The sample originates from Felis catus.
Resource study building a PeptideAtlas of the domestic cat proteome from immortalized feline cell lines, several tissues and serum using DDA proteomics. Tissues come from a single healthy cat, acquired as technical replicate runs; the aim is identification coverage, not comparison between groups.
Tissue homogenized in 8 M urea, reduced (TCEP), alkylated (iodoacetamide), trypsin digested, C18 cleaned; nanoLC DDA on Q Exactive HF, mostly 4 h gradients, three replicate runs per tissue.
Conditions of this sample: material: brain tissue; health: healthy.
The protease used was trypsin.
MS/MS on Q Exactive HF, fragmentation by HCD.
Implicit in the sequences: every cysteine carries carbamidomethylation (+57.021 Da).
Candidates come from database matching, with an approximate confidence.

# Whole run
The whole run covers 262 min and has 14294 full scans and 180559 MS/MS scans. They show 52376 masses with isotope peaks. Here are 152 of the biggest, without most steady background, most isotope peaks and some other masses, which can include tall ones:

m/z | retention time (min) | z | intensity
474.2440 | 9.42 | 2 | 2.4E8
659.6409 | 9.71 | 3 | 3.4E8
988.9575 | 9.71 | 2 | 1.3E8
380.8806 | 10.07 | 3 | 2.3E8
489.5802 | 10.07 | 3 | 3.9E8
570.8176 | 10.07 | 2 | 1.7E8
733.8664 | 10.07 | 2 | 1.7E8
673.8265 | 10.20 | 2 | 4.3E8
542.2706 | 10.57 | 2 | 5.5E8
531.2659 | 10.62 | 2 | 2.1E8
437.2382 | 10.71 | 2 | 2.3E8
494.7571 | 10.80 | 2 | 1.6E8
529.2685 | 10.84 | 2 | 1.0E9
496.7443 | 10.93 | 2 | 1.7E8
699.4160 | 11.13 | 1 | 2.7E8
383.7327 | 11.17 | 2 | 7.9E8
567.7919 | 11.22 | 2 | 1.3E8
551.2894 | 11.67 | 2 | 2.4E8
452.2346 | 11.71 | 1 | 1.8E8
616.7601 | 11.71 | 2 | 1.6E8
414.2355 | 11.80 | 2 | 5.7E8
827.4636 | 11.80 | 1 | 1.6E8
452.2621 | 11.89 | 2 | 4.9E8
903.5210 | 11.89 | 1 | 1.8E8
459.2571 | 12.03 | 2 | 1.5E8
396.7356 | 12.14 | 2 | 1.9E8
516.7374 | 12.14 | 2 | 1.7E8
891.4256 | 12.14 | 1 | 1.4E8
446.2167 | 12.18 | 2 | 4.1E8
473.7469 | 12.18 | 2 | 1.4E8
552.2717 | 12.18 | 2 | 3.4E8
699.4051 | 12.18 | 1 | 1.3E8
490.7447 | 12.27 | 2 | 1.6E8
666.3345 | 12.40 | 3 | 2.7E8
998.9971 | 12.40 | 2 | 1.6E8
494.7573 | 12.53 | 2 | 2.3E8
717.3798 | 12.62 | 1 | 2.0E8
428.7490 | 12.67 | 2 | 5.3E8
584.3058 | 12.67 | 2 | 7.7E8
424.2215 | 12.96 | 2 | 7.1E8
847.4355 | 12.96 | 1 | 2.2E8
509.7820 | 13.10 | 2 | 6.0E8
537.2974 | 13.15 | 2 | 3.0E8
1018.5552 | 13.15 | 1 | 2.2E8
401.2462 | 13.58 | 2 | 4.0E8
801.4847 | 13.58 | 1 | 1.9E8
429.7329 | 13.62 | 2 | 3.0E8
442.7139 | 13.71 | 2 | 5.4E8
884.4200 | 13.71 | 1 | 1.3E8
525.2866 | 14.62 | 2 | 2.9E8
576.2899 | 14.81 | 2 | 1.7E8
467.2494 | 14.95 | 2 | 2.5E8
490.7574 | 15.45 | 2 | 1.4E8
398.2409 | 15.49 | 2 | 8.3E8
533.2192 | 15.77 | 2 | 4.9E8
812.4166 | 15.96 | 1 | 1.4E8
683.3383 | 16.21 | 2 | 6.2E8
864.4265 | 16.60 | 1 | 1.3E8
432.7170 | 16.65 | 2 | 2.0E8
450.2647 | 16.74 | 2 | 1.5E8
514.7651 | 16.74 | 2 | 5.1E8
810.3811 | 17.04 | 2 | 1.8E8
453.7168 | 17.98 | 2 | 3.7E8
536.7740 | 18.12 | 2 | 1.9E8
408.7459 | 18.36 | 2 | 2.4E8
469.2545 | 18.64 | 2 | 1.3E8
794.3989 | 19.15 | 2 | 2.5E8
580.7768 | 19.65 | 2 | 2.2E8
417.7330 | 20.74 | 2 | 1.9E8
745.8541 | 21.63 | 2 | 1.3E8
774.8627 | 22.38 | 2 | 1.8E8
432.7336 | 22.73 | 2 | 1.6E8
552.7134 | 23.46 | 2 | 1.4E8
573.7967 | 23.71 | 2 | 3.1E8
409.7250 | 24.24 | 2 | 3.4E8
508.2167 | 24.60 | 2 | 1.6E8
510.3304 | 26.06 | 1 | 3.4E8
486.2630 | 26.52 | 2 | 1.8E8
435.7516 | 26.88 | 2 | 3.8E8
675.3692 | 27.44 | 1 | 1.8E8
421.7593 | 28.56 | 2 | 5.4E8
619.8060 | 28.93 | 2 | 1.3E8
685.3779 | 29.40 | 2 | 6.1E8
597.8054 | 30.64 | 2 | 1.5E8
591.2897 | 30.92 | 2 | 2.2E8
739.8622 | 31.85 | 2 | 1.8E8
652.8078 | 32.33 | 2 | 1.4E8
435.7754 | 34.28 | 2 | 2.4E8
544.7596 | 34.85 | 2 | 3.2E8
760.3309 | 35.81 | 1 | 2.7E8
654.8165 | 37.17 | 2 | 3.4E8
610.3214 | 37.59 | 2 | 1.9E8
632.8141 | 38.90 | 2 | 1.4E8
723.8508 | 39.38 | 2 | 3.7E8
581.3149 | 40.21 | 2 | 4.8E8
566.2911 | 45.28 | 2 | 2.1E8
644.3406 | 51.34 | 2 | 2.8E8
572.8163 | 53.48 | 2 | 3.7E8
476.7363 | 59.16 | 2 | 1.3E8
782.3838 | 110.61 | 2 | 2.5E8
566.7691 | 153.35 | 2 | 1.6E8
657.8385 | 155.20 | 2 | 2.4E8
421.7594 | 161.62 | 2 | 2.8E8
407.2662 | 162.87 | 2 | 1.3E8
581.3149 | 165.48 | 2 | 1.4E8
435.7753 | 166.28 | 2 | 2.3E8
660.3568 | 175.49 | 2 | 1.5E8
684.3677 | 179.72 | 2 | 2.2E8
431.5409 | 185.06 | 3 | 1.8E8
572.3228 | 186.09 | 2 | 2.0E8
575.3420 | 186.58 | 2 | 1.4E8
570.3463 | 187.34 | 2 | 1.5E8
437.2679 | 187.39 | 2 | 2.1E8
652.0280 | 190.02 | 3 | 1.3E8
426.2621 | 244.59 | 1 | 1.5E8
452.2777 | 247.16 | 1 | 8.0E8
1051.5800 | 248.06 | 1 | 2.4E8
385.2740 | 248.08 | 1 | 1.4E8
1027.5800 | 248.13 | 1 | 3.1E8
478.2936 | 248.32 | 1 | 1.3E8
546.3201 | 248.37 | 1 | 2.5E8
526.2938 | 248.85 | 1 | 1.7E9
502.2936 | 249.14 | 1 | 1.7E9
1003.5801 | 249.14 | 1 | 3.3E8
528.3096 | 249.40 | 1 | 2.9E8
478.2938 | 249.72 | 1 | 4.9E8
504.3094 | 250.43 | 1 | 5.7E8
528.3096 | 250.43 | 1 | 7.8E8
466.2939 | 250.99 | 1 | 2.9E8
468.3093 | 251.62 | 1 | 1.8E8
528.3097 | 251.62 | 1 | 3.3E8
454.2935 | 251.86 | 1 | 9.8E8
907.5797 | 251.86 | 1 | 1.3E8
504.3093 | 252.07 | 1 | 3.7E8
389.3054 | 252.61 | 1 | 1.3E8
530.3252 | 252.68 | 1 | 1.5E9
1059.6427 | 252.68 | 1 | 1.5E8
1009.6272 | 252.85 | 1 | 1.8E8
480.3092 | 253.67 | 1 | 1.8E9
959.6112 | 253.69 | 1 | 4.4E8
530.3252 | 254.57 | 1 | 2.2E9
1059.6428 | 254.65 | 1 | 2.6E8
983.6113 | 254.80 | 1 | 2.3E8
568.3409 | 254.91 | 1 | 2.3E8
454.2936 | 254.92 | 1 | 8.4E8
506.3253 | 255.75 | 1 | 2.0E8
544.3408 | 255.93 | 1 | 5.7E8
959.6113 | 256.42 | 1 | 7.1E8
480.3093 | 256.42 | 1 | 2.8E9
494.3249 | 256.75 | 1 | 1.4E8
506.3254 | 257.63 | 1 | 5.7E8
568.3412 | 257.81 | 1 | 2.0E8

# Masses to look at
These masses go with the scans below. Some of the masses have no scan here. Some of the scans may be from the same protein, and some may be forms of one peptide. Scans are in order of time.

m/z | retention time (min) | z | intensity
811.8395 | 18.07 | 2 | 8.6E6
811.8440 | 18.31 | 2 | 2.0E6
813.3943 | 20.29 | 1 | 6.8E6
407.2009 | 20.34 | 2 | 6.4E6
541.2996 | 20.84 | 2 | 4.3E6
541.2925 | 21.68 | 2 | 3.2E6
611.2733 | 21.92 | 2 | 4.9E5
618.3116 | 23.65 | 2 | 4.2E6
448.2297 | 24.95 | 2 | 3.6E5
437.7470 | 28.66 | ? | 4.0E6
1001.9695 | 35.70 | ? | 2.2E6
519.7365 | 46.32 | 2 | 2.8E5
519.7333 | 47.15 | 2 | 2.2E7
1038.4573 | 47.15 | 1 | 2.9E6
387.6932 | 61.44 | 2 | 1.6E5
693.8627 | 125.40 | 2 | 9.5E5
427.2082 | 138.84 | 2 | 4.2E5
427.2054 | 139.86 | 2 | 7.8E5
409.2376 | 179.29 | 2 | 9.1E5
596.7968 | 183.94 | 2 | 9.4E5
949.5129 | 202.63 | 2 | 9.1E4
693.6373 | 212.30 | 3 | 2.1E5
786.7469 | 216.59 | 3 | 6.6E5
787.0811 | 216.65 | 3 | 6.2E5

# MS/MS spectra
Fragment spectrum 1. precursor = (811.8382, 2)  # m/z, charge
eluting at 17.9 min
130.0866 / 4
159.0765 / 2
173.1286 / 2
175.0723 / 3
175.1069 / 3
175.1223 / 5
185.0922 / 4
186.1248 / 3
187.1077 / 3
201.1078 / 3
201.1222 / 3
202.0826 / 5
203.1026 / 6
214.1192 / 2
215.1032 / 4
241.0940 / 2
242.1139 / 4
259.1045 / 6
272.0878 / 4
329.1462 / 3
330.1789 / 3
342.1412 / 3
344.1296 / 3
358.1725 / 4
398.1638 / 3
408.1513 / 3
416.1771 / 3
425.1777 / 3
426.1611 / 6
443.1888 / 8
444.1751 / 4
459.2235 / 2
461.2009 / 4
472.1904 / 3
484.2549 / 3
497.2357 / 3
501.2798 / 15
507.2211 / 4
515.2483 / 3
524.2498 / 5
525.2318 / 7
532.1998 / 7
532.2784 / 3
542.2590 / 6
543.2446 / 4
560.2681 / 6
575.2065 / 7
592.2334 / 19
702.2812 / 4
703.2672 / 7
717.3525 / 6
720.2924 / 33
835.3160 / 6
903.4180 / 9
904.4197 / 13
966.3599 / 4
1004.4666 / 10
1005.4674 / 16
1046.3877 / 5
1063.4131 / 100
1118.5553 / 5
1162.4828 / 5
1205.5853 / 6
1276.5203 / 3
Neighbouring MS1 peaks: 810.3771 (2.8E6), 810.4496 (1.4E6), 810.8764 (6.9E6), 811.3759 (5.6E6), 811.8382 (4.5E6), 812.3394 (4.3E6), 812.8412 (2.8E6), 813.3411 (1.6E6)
Fragment assignments:
592.2334: y4
720.2924: y5
835.3160: y6
966.3599: y7
1063.4131: y8
1162.4828: y9
1276.5203: y10
203.1026: b2
461.2009: b5
560.2681: b6
575.2065: y4-NH3
703.2672: y5-NH3
1046.3877: y8-NH3
702.2812: y12-NH3++
185.0922: b2-H2O
242.1139: b3-H2O
329.1462: b4-H2O
443.1888: b5-H2O
444.1751: b5-NH3
542.2590: b6-H2O
543.2446: b6-NH3
175.1069: a2
159.0765: int. TG
186.1248: int. NV-CO
202.0826: int. SN
214.1192: int. NV
241.0940: int. GSN-H2O
259.1045: int. GSN
344.1296: int. PMD
358.1725: int. GSNV
Sequence: TTGSNVPMDQPCCR
Certainty: 99%
Other candidates: nothing close
Probably co-isolated: VDNSSLTGESEPQTR (2+), giving b2 215.1032, b4 416.1771, y4 501.2798, y6 717.3525, y8 903.4180, y9 1004.4666

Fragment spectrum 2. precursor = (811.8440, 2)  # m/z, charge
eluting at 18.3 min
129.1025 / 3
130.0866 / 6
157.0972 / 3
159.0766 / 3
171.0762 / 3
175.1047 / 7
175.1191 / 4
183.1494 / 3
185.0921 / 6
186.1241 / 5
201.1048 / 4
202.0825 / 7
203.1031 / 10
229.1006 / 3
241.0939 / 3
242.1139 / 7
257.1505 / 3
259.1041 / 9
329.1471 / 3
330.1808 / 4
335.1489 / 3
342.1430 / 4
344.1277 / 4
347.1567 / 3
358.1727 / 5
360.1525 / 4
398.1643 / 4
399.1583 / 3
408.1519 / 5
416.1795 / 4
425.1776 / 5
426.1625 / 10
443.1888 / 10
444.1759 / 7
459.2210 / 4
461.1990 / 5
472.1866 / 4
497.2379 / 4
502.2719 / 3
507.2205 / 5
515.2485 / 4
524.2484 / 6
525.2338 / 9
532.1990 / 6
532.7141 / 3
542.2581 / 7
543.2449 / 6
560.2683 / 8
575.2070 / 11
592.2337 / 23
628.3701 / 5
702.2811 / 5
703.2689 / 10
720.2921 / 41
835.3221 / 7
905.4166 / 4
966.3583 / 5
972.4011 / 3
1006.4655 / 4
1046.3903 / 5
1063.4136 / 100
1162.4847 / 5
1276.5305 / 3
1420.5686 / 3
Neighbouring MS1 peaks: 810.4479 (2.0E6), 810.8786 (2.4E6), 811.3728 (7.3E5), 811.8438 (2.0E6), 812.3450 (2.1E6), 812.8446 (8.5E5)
The same precursor as scan 1 and at about the same time. Shared peaks include scan 1's b6, y4, y5, y6, y7, y8, y9 and y10.
Fragment assignments:
175.1191: y1
335.1489: y2
592.2337: y4
720.2921: y5
835.3221: y6
966.3583: y7
1063.4136: y8
1162.4847: y9
1276.5305: y10
1420.5686: y12
203.1031: b2
347.1567: b4
461.1990: b5
560.2683: b6
575.2070: y4-NH3
703.2689: y5-NH3
1046.3903: y8-NH3
702.2811: y12-NH3++
185.0921: b2-H2O
242.1139: b3-H2O
329.1471: b4-H2O
443.1888: b5-H2O
444.1759: b5-NH3
542.2581: b6-H2O
543.2449: b6-NH3
159.0766: int. TG
201.1048: int. PM-CO
202.0825: int. SN
229.1006: int. PM
241.0939: int. GSN-H2O
259.1041: int. GSN
344.1277: int. PMD
358.1727: int. GSNV
360.1525: int. TGSN
472.1866: int. PMDQ
Sequence: TTGSNVPMDQPCCR
Certainty: 99%
Other candidates: nothing close

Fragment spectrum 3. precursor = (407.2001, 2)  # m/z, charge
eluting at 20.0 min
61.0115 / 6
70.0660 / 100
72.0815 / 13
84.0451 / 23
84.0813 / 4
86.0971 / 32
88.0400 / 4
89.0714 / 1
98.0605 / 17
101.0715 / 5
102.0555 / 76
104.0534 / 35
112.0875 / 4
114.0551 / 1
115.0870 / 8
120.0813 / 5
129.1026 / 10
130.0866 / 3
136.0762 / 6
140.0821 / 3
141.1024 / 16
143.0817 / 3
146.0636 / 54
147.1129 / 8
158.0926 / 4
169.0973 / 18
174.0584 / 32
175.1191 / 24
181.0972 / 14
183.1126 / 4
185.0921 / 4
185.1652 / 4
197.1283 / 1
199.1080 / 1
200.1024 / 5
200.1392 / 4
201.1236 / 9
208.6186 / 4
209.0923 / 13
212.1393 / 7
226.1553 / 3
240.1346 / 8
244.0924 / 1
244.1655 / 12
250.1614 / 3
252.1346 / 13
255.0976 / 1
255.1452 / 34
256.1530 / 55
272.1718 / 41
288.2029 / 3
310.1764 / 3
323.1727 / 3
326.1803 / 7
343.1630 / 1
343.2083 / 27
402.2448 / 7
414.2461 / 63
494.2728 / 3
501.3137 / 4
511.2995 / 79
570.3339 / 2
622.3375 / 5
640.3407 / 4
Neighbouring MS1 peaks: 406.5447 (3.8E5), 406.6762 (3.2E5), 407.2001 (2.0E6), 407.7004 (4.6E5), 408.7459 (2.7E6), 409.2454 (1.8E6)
Fragment assignments:
175.1191: y1
272.1718: y2
343.2083: y3
414.2461: y4
511.2995: y5
256.1530: y5++
640.3407: y6
174.0584: b1
158.0926: y1-NH3
255.1452: y2-NH3
326.1803: y3-NH3
494.2728: y5-NH3
146.0636: a1
115.0870: int. AA-CO
141.1024: int. PA-CO
143.0817: int. AA
169.0973: int. PA
240.1346: int. PAA
70.0660: imm(P)
84.0451: imm(E-H2O)
102.0555: imm(E)
104.0534: imm(M)
112.0875: imm(R-NH3)
Sequence: (+42.01)-MEPAAPR
Certainty: 99%
Other candidates: nothing close

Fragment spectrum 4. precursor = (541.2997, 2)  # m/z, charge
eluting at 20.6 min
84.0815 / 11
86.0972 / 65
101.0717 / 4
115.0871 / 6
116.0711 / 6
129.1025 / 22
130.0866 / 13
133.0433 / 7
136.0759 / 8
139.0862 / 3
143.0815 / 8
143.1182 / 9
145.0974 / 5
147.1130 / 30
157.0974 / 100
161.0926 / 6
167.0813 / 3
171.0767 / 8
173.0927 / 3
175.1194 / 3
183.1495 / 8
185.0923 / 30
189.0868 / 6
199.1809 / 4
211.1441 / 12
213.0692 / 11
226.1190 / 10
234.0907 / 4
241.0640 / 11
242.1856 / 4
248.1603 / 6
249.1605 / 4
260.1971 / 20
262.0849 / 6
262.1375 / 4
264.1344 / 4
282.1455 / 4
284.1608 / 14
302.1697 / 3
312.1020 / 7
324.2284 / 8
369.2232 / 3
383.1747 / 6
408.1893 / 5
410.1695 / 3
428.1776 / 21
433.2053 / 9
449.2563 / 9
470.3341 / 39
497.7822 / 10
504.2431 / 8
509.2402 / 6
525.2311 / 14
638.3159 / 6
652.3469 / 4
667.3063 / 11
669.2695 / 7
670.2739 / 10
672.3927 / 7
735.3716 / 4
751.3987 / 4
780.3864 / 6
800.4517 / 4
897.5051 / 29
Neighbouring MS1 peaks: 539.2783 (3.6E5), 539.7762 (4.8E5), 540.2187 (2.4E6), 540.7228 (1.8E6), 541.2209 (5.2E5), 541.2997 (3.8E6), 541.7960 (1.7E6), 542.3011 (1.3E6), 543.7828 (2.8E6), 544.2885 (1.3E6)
Fragment assignments:
147.1130: y1
260.1971: y2
470.3341: y4
672.3927: y6
800.4517: y7
897.5051: y8
449.2563: y8++
497.7822: y9++
185.0923: b2
282.1455: b3
129.1025: y1-H2O
130.0866: y1-NH3
242.1856: y2-H2O
167.0813: b2-H2O
264.1344: b3-H2O
157.0974: a2
183.1495: int. PI-CO
211.1441: int. PI
226.1190: int. PQ
324.2284: int. PIL
428.1776: int. PQSD
525.2311: int. PPQSD
638.3159: int. PQSDPI
84.0815: imm(K-NH3)
86.0972: imm(L/I)
101.0717: imm(Q)
Sequence: SPPQSDPILK
Certainty: 99%
Other candidates: nothing close

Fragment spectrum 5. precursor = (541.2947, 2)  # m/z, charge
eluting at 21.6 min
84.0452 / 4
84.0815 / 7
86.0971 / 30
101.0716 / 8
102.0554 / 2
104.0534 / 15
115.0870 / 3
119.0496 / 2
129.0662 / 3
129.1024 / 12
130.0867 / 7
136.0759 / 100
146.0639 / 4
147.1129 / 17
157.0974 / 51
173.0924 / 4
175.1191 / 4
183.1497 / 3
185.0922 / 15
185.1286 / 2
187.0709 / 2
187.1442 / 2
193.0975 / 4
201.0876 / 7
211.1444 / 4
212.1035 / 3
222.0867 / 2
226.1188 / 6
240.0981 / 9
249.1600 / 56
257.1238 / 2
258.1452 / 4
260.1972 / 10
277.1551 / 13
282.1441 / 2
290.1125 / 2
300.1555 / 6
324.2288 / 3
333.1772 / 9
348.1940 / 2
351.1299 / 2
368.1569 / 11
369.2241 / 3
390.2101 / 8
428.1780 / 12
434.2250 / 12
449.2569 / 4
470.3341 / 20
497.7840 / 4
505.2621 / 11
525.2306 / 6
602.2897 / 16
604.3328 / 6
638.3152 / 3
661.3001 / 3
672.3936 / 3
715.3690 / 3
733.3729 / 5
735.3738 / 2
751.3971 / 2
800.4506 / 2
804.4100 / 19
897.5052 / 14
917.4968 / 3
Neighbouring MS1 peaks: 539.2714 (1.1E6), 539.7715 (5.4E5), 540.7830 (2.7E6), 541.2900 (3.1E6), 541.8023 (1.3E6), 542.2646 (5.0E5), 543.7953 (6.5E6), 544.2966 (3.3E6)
Same precursor as scan 4. Shared peaks include scan 4's y1, y2, y4, y6, y7, y8, y8++ and y9++.
Fragment assignments:
147.1129: y1
260.1972: y2
470.3341: y4
672.3936: y6
800.4506: y7
897.5052: y8
449.2569: y8++
497.7840: y9++
185.0922: b2
282.1441: b3
129.1024: y1-H2O
130.0867: y1-NH3
157.0974: a2
324.2288: int. PIL
428.1780: int. PQSD
525.2306: int. PPQSD
638.3152: int. PQSDPI
84.0452: imm(Q-NH3)
84.0815: imm(K-NH3)
86.0971: imm(L/I)
101.0716: imm(Q)
Sequence: SPPQSDPILK
Certainty: 99%
Other candidates: nothing close

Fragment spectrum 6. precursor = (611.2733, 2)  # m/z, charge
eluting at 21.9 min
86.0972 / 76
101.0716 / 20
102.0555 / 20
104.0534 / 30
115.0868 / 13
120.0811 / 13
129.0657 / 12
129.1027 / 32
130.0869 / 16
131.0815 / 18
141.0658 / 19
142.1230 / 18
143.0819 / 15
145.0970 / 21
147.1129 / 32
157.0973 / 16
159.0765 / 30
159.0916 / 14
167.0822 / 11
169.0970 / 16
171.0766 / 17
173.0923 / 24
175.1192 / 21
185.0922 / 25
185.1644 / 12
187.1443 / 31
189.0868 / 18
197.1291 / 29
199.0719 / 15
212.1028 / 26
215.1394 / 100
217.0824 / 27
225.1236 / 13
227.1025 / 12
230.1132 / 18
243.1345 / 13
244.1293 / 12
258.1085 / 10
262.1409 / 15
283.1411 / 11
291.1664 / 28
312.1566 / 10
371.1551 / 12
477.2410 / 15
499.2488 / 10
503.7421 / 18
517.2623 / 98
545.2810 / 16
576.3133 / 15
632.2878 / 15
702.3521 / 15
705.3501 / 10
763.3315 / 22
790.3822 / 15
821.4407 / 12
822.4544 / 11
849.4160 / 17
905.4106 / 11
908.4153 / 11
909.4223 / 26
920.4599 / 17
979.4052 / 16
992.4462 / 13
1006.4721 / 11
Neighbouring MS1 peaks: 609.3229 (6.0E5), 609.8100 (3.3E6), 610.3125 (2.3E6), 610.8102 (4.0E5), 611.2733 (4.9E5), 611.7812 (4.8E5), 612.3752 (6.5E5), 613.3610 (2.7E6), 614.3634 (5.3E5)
Fragment assignments:
147.1129: y1
291.1664: y3
517.2623: y5
632.2878: y6
763.3315: y7
979.4052: y9
243.1345: b2
129.1027: y1-H2O
130.0869: y1-NH3
499.2488: y5-H2O
225.1236: b2-H2O
312.1566: b3-H2O
102.0555: a1
215.1394: a2
371.1551: int. PEGS
86.0972: imm(L/I)
104.0534: imm(M)
Sequence: ELSEMDPEGSK
Certainty: 95%
Other candidates: nothing close

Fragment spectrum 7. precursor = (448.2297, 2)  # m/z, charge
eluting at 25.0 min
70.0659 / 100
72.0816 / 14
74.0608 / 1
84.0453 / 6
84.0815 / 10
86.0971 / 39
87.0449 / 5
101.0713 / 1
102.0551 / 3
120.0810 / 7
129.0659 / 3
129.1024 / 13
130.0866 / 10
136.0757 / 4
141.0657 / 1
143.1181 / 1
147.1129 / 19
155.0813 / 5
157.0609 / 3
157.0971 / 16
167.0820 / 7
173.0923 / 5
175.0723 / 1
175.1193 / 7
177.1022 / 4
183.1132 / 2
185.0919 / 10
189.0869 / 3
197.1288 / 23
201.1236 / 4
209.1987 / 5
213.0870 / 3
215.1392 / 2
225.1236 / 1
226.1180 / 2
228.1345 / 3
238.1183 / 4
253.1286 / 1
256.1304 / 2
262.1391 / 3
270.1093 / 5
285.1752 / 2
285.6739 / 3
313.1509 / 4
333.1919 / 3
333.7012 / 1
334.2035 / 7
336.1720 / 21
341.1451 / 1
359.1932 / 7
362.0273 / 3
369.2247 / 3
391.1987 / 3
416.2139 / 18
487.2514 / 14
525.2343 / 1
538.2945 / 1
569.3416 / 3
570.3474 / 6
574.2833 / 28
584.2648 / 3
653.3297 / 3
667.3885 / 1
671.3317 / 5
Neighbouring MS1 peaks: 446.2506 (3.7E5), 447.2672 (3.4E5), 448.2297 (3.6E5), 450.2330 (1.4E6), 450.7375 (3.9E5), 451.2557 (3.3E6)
Fragment assignments:
147.1129: y1
262.1391: y2
359.1932: y3
416.2139: y4
487.2514: y5
574.2833: y6
671.3317: y7
336.1720: y7++
225.1236: b2
129.1024: y1-H2O
130.0866: y1-NH3
653.3297: y7-H2O
391.1987: b4-H2O
84.0453: a1
197.1288: a2
129.0659: int. AG
155.0813: int. GP
157.0971: int. PS-CO
167.0820: int. PS-H2O
185.0919: int. PS
213.0870: int. PD
226.1180: int. AGP
238.1183: int. PSA-H2O
256.1304: int. PSA
270.1093: int. GPD
313.1509: int. PSAG
341.1451: int. AGPD
525.2343: int. PSAGPD
70.0659: imm(P)
84.0815: imm(K-NH3)
86.0971: imm(L/I)
101.0713: imm(Q)
Sequence: (-17.03)-QLPSAGPDK
Certainty: 99%
Other candidates: nothing close

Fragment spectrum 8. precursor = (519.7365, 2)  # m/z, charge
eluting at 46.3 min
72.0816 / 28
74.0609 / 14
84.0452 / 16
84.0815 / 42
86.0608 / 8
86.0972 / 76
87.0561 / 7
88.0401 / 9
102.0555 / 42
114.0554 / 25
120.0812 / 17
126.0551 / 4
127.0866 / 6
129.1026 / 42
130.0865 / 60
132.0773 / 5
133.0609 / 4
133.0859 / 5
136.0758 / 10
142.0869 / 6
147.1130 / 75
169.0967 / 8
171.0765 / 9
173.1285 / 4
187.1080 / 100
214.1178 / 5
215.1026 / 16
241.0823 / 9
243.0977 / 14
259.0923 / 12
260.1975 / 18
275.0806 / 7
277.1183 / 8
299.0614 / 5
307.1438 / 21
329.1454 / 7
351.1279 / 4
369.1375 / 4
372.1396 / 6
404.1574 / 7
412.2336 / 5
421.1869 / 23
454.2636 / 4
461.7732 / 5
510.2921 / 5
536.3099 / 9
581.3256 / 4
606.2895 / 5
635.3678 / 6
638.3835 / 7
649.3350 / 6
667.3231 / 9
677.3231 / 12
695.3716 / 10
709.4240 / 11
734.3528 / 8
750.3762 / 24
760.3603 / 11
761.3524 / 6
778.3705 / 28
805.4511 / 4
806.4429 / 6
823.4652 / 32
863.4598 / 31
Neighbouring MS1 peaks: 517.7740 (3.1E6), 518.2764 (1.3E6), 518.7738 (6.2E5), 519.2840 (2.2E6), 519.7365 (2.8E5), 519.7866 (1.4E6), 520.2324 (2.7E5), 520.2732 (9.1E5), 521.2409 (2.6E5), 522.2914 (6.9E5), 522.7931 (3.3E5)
Fragment assignments:
147.1130: y1
307.1438: y2
421.1869: y3
667.3231: y5
114.0554: b1
243.0977: b2
372.1396: b3
129.1026: y1-H2O
130.0865: y1-NH3
404.1574: y3-NH3
86.0608: a1
215.1026: a2
72.0816: imm(V)
84.0452: imm(E-H2O)
84.0815: imm(K-NH3)
87.0561: imm(N)
102.0555: imm(E)
120.0812: imm(F)
Sequence: (+42.01)-AEEFVNCK
Certainty: 99%
Other candidates: nothing close

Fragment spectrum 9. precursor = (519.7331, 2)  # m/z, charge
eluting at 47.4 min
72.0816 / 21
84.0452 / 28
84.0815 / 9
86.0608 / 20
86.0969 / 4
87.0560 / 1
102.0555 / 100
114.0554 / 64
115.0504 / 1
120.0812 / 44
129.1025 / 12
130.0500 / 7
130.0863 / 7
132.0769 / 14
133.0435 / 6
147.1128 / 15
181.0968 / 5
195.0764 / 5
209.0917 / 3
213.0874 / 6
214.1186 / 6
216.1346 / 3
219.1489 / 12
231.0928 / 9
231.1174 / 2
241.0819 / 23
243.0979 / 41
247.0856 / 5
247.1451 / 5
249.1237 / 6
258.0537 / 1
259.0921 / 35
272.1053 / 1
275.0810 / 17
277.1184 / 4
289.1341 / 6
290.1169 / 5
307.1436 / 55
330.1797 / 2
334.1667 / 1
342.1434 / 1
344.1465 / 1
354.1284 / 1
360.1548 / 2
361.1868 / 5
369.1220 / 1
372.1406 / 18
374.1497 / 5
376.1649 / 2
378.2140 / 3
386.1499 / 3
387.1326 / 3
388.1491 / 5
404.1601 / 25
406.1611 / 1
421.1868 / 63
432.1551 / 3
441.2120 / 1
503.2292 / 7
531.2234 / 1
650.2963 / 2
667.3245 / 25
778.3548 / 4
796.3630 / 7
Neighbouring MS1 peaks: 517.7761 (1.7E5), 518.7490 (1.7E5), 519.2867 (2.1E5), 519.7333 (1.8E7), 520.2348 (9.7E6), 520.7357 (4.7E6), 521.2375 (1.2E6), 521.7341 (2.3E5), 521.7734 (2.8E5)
The same precursor as scan 8. The peaks in common include that scan's b1, b2, b3, y1, y2, y3 and y5.
Fragment assignments:
147.1128: y1
307.1436: y2
421.1868: y3
667.3245: y5
334.1667: y5++
796.3630: y6
114.0554: b1
243.0979: b2
372.1406: b3
129.1025: y1-H2O
130.0863: y1-NH3
289.1341: y2-H2O
290.1169: y2-NH3
404.1601: y3-NH3
503.2292: y4-NH3
650.2963: y5-NH3
778.3548: y6-H2O
354.1284: b3-H2O
86.0608: a1
344.1465: a3
214.1186: int. VN
219.1489: int. FV-CO
241.0819: int. EE-H2O
247.0856: int. NC-CO
247.1451: int. FV
249.1237: int. EF-CO
259.0921: int. EE
275.0810: int. NC
277.1184: int. EF
361.1868: int. FVN
374.1497: int. VNC
388.1491: int. EEF-H2O
406.1611: int. EEF
72.0816: imm(V)
84.0452: imm(E-H2O)
84.0815: imm(K-NH3)
87.0560: imm(N)
102.0555: imm(E)
120.0812: imm(F)
133.0435: imm(C(cam))
Sequence: (+42.01)-AEEFVNCK
Certainty: 99%
Other candidates: nothing close

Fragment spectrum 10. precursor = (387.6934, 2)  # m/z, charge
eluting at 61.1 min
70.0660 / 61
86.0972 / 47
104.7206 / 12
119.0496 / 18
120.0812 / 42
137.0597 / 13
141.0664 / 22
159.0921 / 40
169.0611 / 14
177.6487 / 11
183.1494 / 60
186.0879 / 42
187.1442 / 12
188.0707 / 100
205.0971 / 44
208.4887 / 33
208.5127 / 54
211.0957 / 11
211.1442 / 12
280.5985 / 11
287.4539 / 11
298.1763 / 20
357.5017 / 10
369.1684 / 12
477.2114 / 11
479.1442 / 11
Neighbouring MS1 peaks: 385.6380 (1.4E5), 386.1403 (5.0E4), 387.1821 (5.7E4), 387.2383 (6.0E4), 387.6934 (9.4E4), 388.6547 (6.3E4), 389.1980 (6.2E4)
Fragment assignments: none
Sequence: no peptide assigned

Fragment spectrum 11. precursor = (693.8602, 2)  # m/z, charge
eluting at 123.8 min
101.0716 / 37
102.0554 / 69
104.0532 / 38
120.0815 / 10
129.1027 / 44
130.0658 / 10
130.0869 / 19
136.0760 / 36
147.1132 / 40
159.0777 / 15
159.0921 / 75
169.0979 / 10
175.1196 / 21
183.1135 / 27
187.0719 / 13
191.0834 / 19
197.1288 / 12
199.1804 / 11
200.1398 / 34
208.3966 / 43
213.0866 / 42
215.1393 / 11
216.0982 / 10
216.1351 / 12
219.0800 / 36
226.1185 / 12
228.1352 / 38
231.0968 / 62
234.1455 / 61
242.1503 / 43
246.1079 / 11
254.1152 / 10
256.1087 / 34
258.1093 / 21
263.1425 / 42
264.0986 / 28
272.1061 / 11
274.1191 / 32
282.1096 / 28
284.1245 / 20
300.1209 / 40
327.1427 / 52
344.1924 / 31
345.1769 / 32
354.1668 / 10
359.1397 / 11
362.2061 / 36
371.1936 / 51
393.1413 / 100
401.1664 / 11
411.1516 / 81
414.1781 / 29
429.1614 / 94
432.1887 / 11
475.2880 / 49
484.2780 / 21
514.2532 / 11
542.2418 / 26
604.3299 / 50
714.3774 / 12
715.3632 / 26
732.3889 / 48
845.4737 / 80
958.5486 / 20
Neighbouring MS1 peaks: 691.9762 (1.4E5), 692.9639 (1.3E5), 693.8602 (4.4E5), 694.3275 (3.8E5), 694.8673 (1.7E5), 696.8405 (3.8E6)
Fragment assignments:
147.1132: y1
234.1455: y2
362.2061: y3
475.2880: y4
604.3299: y5
732.3889: y6
845.4737: y7
958.5486: y8
300.1209: b3
429.1614: b4
542.2418: b5
129.1027: y1-H2O
130.0869: y1-NH3
216.1351: y2-H2O
344.1924: y3-H2O
345.1769: y3-NH3
714.3774: y6-H2O
715.3632: y6-NH3
282.1096: b3-H2O
411.1516: b4-H2O
401.1664: a4
514.2532: a5
371.1936: int. LQE
484.2780: int. EILQ
101.0716: imm(Q)
102.0554: imm(E)
Sequence: (-17.03)-QSTEILQELQSK
Certainty: 99%
Other candidates: nothing close

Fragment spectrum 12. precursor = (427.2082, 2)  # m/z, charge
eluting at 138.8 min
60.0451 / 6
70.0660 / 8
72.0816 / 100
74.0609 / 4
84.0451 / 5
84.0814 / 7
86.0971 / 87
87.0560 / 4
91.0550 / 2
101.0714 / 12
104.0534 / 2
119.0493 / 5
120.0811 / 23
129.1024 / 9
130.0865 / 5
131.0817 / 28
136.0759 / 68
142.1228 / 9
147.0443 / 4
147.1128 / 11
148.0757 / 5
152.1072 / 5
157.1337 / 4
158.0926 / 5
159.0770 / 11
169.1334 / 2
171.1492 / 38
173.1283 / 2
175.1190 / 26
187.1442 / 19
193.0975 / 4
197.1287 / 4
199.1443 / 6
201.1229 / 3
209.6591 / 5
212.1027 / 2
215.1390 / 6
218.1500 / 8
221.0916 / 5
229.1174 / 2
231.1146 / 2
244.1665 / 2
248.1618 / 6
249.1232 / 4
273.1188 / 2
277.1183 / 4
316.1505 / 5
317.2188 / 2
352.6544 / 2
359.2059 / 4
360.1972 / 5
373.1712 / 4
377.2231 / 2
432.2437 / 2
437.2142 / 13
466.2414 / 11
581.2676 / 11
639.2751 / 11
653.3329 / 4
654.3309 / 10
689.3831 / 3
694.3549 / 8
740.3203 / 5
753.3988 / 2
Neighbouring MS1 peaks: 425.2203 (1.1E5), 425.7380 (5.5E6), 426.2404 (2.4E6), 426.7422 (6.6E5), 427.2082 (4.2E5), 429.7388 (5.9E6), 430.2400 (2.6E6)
Fragment assignments:
175.1190: y1
437.2142: y3
639.2751: y5
740.3203: y6
215.1390: b2
158.0926: y1-NH3
273.1188: y2-NH3
197.1287: b2-H2O
187.1442: a2
60.0451: imm(S)
74.0609: imm(T)
86.0971: imm(L/I)
120.0811: imm(F)
Sequence: LTSDFDR
Certainty: 85%
Other candidates: none of these (15%)

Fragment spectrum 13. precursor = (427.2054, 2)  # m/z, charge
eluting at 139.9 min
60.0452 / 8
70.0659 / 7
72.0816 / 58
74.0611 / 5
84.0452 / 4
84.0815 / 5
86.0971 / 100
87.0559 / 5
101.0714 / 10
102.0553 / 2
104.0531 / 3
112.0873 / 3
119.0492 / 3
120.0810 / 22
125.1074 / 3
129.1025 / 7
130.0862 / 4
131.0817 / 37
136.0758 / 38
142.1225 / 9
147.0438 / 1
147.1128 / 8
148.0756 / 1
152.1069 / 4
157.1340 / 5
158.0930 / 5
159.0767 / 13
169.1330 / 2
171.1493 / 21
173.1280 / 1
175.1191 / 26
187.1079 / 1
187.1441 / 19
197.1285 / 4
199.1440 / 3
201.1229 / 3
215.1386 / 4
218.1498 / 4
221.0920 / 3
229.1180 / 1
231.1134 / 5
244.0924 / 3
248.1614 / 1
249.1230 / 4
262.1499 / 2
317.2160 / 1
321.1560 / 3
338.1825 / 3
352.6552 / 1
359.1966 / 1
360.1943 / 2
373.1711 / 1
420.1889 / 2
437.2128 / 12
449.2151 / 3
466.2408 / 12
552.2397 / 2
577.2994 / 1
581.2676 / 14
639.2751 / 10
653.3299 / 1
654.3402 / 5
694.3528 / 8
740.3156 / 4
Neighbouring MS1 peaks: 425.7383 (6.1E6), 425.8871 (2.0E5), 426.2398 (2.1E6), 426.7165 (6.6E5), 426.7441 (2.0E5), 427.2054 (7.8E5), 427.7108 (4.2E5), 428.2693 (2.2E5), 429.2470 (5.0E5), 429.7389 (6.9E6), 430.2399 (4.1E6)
Same precursor as scan 12. Recurring here: scan 12's b2, y1, y3, y5 and y6.
Fragment assignments:
175.1191: y1
437.2128: y3
552.2397: y4
639.2751: y5
740.3156: y6
215.1386: b2
158.0930: y1-NH3
420.1889: y3-NH3
197.1285: b2-H2O
187.1441: a2
60.0452: imm(S)
74.0611: imm(T)
86.0971: imm(L/I)
112.0873: imm(R-NH3)
120.0810: imm(F)
Sequence: LTSDFDR
Certainty: 98%
Other candidates: nothing close

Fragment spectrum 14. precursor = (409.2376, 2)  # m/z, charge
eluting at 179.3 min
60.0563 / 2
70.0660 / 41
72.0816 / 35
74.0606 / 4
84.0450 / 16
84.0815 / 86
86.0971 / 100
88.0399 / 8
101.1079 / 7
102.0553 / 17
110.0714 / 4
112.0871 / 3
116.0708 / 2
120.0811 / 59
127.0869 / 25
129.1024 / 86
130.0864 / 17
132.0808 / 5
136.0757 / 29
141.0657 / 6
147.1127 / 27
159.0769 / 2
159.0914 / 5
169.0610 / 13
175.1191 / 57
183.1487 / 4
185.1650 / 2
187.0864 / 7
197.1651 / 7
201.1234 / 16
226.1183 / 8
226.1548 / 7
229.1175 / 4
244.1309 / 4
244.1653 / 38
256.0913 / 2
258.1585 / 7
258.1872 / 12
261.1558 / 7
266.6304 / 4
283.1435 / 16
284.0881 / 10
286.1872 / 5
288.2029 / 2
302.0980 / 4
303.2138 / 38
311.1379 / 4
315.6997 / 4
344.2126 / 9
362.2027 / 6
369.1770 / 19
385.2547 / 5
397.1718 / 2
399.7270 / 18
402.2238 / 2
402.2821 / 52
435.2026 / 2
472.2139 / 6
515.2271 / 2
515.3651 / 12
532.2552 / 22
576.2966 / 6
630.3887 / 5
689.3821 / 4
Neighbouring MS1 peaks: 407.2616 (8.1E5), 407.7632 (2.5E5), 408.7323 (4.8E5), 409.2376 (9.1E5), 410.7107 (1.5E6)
Fragment assignments:
175.1191: y1
303.2138: y2
402.2821: y3
515.3651: y4
258.1872: y4++
630.3887: y5
315.6997: y5++
344.2126: y6++
302.0980: b3
286.1872: y2-NH3
385.2547: y3-NH3
169.0610: b2-H2O
284.0881: b3-H2O
397.1718: b4-H2O
102.0553: a1
159.0769: a2
399.7270: precursor-H2O++
72.0816: imm(V)
84.0450: imm(E-H2O)
84.0815: imm(K-NH3)
86.0971: imm(L/I)
88.0399: imm(D)
101.1079: imm(K)
112.0871: imm(R-NH3)
Sequence: EGDIVKR via the M+1 peak
Certainty: 90%
Other candidates: KIDVTNK (5%)
Another sequence also explains some of the peaks.

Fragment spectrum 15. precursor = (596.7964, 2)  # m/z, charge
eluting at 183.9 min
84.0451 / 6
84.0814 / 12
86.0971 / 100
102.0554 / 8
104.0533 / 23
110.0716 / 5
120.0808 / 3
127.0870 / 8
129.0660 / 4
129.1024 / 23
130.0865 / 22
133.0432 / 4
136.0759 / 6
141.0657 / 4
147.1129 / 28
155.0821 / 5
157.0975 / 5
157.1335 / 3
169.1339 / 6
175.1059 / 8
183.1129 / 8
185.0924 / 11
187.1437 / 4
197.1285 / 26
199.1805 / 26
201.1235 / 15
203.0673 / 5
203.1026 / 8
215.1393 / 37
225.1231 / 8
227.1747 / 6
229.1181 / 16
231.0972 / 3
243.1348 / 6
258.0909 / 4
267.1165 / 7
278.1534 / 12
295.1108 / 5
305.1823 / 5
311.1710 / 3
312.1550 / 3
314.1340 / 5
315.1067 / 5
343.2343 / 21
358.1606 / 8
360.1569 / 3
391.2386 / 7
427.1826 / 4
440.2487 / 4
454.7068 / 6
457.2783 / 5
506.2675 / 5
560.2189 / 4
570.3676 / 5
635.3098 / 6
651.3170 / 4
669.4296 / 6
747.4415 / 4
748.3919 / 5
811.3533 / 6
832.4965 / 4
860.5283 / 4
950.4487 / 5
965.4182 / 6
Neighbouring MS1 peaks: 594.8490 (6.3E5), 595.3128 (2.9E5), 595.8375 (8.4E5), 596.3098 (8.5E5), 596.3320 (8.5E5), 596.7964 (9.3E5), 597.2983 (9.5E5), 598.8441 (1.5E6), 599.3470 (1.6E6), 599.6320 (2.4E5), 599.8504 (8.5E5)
Fragment assignments:
147.1129: y1
278.1534: y2
391.2386: y3
506.2675: y4
635.3098: y5
748.3919: y6
950.4487: y8
243.1348: b2
129.1024: y1-H2O
130.0865: y1-NH3
225.1231: b2-H2O
312.1550: b3-H2O
427.1826: b4-H2O
102.0554: a1
215.1393: a2
183.1129: int. LS-H2O
201.1235: int. LS
203.0673: int. SD
229.1181: int. DL
358.1606: int. DLE
360.1569: int. DLM
84.0451: imm(E-H2O)
84.0814: imm(K-NH3)
86.0971: imm(L/I)
104.0533: imm(M)
Sequence: ELSDLEDLMK
Certainty: 99%
Other candidates: nothing close

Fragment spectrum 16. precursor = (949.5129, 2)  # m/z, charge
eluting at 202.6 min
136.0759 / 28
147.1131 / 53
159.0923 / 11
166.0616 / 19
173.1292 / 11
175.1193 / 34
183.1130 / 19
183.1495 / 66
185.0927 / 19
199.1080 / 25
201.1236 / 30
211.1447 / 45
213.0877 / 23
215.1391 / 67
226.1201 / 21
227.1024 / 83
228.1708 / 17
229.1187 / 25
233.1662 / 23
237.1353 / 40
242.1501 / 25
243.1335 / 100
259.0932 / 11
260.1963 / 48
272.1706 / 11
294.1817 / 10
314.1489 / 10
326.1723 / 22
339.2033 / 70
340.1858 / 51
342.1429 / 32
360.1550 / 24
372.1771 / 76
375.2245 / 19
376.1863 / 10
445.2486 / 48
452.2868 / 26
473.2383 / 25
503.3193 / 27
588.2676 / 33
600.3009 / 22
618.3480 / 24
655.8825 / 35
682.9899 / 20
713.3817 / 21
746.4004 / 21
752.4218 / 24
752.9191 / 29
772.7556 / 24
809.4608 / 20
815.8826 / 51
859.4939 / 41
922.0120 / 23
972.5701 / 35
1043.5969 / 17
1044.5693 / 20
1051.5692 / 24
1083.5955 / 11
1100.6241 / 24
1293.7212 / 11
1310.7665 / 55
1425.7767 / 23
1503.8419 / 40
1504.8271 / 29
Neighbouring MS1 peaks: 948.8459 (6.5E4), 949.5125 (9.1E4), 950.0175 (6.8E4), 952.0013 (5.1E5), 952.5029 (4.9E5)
Fragment assignments:
147.1131: y1
260.1963: y2
375.2245: y3
503.3193: y4
618.3480: y5
746.4004: y6
859.4939: y7
972.5701: y8
1100.6241: y9
1310.7665: y11
655.8825: y11++
1425.7767: y12
213.0877: b2
360.1550: b3
473.2383: b4
588.2676: b5
1083.5955: y9-NH3
1293.7212: y11-NH3
342.1429: b3-H2O
185.0927: a2
326.1723: int. IDP
339.2033: int. PLQ
376.1863: int. FID
452.2868: int. PLQL
Sequence: (-17.03)-QTFIDPLQLLQDKDLK
Certainty: 99%
Other candidates: nothing close

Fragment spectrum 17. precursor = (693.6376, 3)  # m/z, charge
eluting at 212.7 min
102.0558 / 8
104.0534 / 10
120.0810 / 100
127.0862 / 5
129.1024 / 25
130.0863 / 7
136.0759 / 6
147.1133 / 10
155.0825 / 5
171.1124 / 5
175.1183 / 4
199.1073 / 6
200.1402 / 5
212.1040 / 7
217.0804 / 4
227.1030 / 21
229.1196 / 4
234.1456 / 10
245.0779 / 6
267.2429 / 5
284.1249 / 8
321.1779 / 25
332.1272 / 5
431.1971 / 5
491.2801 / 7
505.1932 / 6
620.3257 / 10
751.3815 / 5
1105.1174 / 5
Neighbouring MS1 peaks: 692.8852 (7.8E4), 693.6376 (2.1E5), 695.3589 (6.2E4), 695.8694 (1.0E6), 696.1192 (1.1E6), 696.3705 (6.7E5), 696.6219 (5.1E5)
Fragment assignments:
147.1133: y1
234.1456: y2
321.1779: y3
491.2801: y5
620.3257: y6
155.0825: b2
284.1249: b3
129.1024: y1-H2O
130.0863: y1-NH3
127.0862: a2
171.1124: int. AV
199.1073: int. PE-CO
217.0804: int. DE-CO
227.1030: int. PE
229.1196: int. LD
245.0779: int. DE
332.1272: int. MEA
431.1971: int. MEAV
505.1932: int. PEYD
102.0558: imm(E)
104.0534: imm(M)
120.0810: imm(F)
136.0759: imm(Y)
Sequence: GPEYDDFLDEFMEAVSSK
Certainty: 90%
Other candidates: nothing close

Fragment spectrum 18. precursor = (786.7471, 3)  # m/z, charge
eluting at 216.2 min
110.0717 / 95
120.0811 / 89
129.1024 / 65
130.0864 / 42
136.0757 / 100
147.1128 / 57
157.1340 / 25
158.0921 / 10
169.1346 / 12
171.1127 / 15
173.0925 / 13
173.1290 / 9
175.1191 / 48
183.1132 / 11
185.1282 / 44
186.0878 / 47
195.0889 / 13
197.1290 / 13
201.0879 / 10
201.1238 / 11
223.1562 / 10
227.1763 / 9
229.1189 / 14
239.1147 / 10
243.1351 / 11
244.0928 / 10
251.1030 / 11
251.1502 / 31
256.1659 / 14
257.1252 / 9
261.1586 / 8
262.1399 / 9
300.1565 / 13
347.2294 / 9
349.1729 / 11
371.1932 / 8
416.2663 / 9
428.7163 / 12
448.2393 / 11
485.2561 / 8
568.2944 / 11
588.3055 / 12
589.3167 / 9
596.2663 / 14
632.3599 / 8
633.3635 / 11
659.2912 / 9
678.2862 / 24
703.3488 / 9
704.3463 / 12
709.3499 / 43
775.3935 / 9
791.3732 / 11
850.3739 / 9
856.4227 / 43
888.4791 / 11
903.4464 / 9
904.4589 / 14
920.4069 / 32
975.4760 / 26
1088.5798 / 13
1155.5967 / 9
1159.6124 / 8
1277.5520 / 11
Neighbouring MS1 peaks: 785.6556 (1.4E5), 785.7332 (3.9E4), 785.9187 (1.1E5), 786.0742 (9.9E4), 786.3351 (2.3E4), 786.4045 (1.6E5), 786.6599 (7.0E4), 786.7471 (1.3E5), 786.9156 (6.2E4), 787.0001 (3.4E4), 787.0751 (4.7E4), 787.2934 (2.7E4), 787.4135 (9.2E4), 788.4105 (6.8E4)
Fragment assignments:
147.1128: y1
262.1399: y2
349.1729: y3
448.2393: y4
775.3935: y7
888.4791: y8
251.1502: b2
596.2663: b5
709.3499: b6
856.4227: b7
428.7163: b7++
485.2561: b8++
129.1024: y1-H2O
130.0864: y1-NH3
223.1562: a2
300.1565: int. AEV
110.0717: imm(H)
120.0811: imm(F)
Sequence: HITDEIFLTTAEVIAQQVSDK
Certainty: 99%
Other candidates: nothing close

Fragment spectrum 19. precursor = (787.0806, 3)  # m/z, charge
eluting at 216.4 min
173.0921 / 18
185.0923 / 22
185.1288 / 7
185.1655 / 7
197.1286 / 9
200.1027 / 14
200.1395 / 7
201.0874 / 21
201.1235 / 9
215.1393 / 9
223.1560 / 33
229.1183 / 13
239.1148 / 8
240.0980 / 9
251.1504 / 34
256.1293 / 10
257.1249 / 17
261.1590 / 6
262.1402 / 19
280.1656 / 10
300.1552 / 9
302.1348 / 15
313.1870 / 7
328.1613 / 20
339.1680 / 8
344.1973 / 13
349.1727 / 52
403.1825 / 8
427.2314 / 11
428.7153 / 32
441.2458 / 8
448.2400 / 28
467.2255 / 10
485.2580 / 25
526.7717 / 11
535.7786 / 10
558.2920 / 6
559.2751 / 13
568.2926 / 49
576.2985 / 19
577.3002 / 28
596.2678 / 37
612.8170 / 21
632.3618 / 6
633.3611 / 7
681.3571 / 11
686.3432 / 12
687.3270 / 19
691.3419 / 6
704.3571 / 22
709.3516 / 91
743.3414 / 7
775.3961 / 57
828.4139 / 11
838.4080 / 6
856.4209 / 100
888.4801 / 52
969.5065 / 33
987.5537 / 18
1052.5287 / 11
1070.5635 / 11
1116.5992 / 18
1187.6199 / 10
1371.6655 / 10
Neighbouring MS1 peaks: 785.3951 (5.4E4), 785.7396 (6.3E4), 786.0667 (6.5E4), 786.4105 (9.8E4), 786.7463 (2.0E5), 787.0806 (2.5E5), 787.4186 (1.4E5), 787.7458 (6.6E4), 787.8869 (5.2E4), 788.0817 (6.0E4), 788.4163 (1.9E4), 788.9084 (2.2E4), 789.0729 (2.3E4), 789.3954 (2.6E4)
Fragment assignments:
262.1402: y2
349.1727: y3
448.2400: y4
576.2985: y5
704.3571: y6
775.3961: y7
888.4801: y8
987.5537: y9
1116.5992: y10
1187.6199: y11
251.1504: b2
467.2255: b4
596.2678: b5
709.3516: b6
856.4209: b7
428.7153: b7++
969.5065: b8
485.2580: b8++
1070.5635: b9
535.7786: b9++
686.3432: b12++
558.2920: y5-H2O
559.2751: y5-NH3
687.3270: y6-NH3
691.3419: b6-H2O
838.4080: b7-H2O
526.7717: b9-H2O++
577.3002: b10-H2O++
612.8170: b11-H2O++
223.1560: a2
681.3571: a6
173.0921: int. TA
185.1288: int. IA
197.1286: int. IT-H2O
200.1027: int. AQ
201.0874: int. AE
201.1235: int. EV-CO
215.1393: int. IT
229.1183: int. EV
257.1249: int. QQ
261.1590: int. IF
300.1552: int. AEV
302.1348: int. TAE
313.1870: int. IAQ
328.1613: int. AQQ
403.1825: int. TTAE
427.2314: int. AQQV
441.2458: int. IAQQ
Sequence: HITDEIFLTTAEVIAQQVSDK via the M+1 peak
Certainty: 99%
Other candidates: nothing close

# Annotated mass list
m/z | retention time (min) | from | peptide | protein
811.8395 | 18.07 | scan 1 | TTGSNVPMDQPCCR | SH3GL3
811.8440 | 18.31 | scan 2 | TTGSNVPMDQPCCR | SH3GL3
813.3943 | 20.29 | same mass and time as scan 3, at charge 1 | (+42.01)-MEPAAPR | ME1
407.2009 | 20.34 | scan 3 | (+42.01)-MEPAAPR | ME1
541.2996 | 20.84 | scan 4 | SPPQSDPILK | CALB2
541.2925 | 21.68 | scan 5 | SPPQSDPILK | CALB2
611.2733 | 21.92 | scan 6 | ELSEMDPEGSK | CALB2
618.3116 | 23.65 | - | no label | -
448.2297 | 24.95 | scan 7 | (-17.03)-QLPSAGPDK | GOLPH3L
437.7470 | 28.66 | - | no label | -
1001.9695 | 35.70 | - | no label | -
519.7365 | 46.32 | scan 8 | (+42.01)-AEEFVNCK | GLRX
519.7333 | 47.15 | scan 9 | (+42.01)-AEEFVNCK | GLRX
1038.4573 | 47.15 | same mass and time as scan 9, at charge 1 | (+42.01)-AEEFVNCK | GLRX
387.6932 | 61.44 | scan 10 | no label | -
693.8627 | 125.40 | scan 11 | (-17.03)-QSTEILQELQSK | SH3GL3
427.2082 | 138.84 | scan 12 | LTSDFDR | ME1
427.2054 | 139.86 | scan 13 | LTSDFDR | ME1
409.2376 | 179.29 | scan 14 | EGDIVKR via the M+1 peak | ATP5F1A
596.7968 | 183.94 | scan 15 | ELSDLEDLMK | CALB2
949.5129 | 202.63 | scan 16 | (-17.03)-QTFIDPLQLLQDKDLK | SH3GL3
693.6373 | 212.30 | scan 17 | GPEYDDFLDEFMEAVSSK | ME1
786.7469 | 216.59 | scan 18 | HITDEIFLTTAEVIAQQVSDK | ME1
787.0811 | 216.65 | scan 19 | HITDEIFLTTAEVIAQQVSDK via the M+1 peak | ME1

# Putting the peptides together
- Scans 1, 2, 11 and 16: 3 peptides of SH3 domain containing GRB2 like 3, endophilin A3 (SH3GL3, A0ABI7XXC1). These scans cover residues 114-129, 205-216 and 255-268 of its 324 residues.
- Scans 3, 12, 13, 17, 18 and 19: 4 peptides of Malic enzyme (ME1, A0ABI7X4D0). These scans cover residues 1-7, 65-71, 218-235 and 472-492 of its 582 residues.
- Scans 4, 5, 6 and 15: 3 peptides of VOC domain-containing protein (CALB2, A0ABI8ANG1). These scans cover residues 138-147, 217-226 and 270-280 of its 343 residues.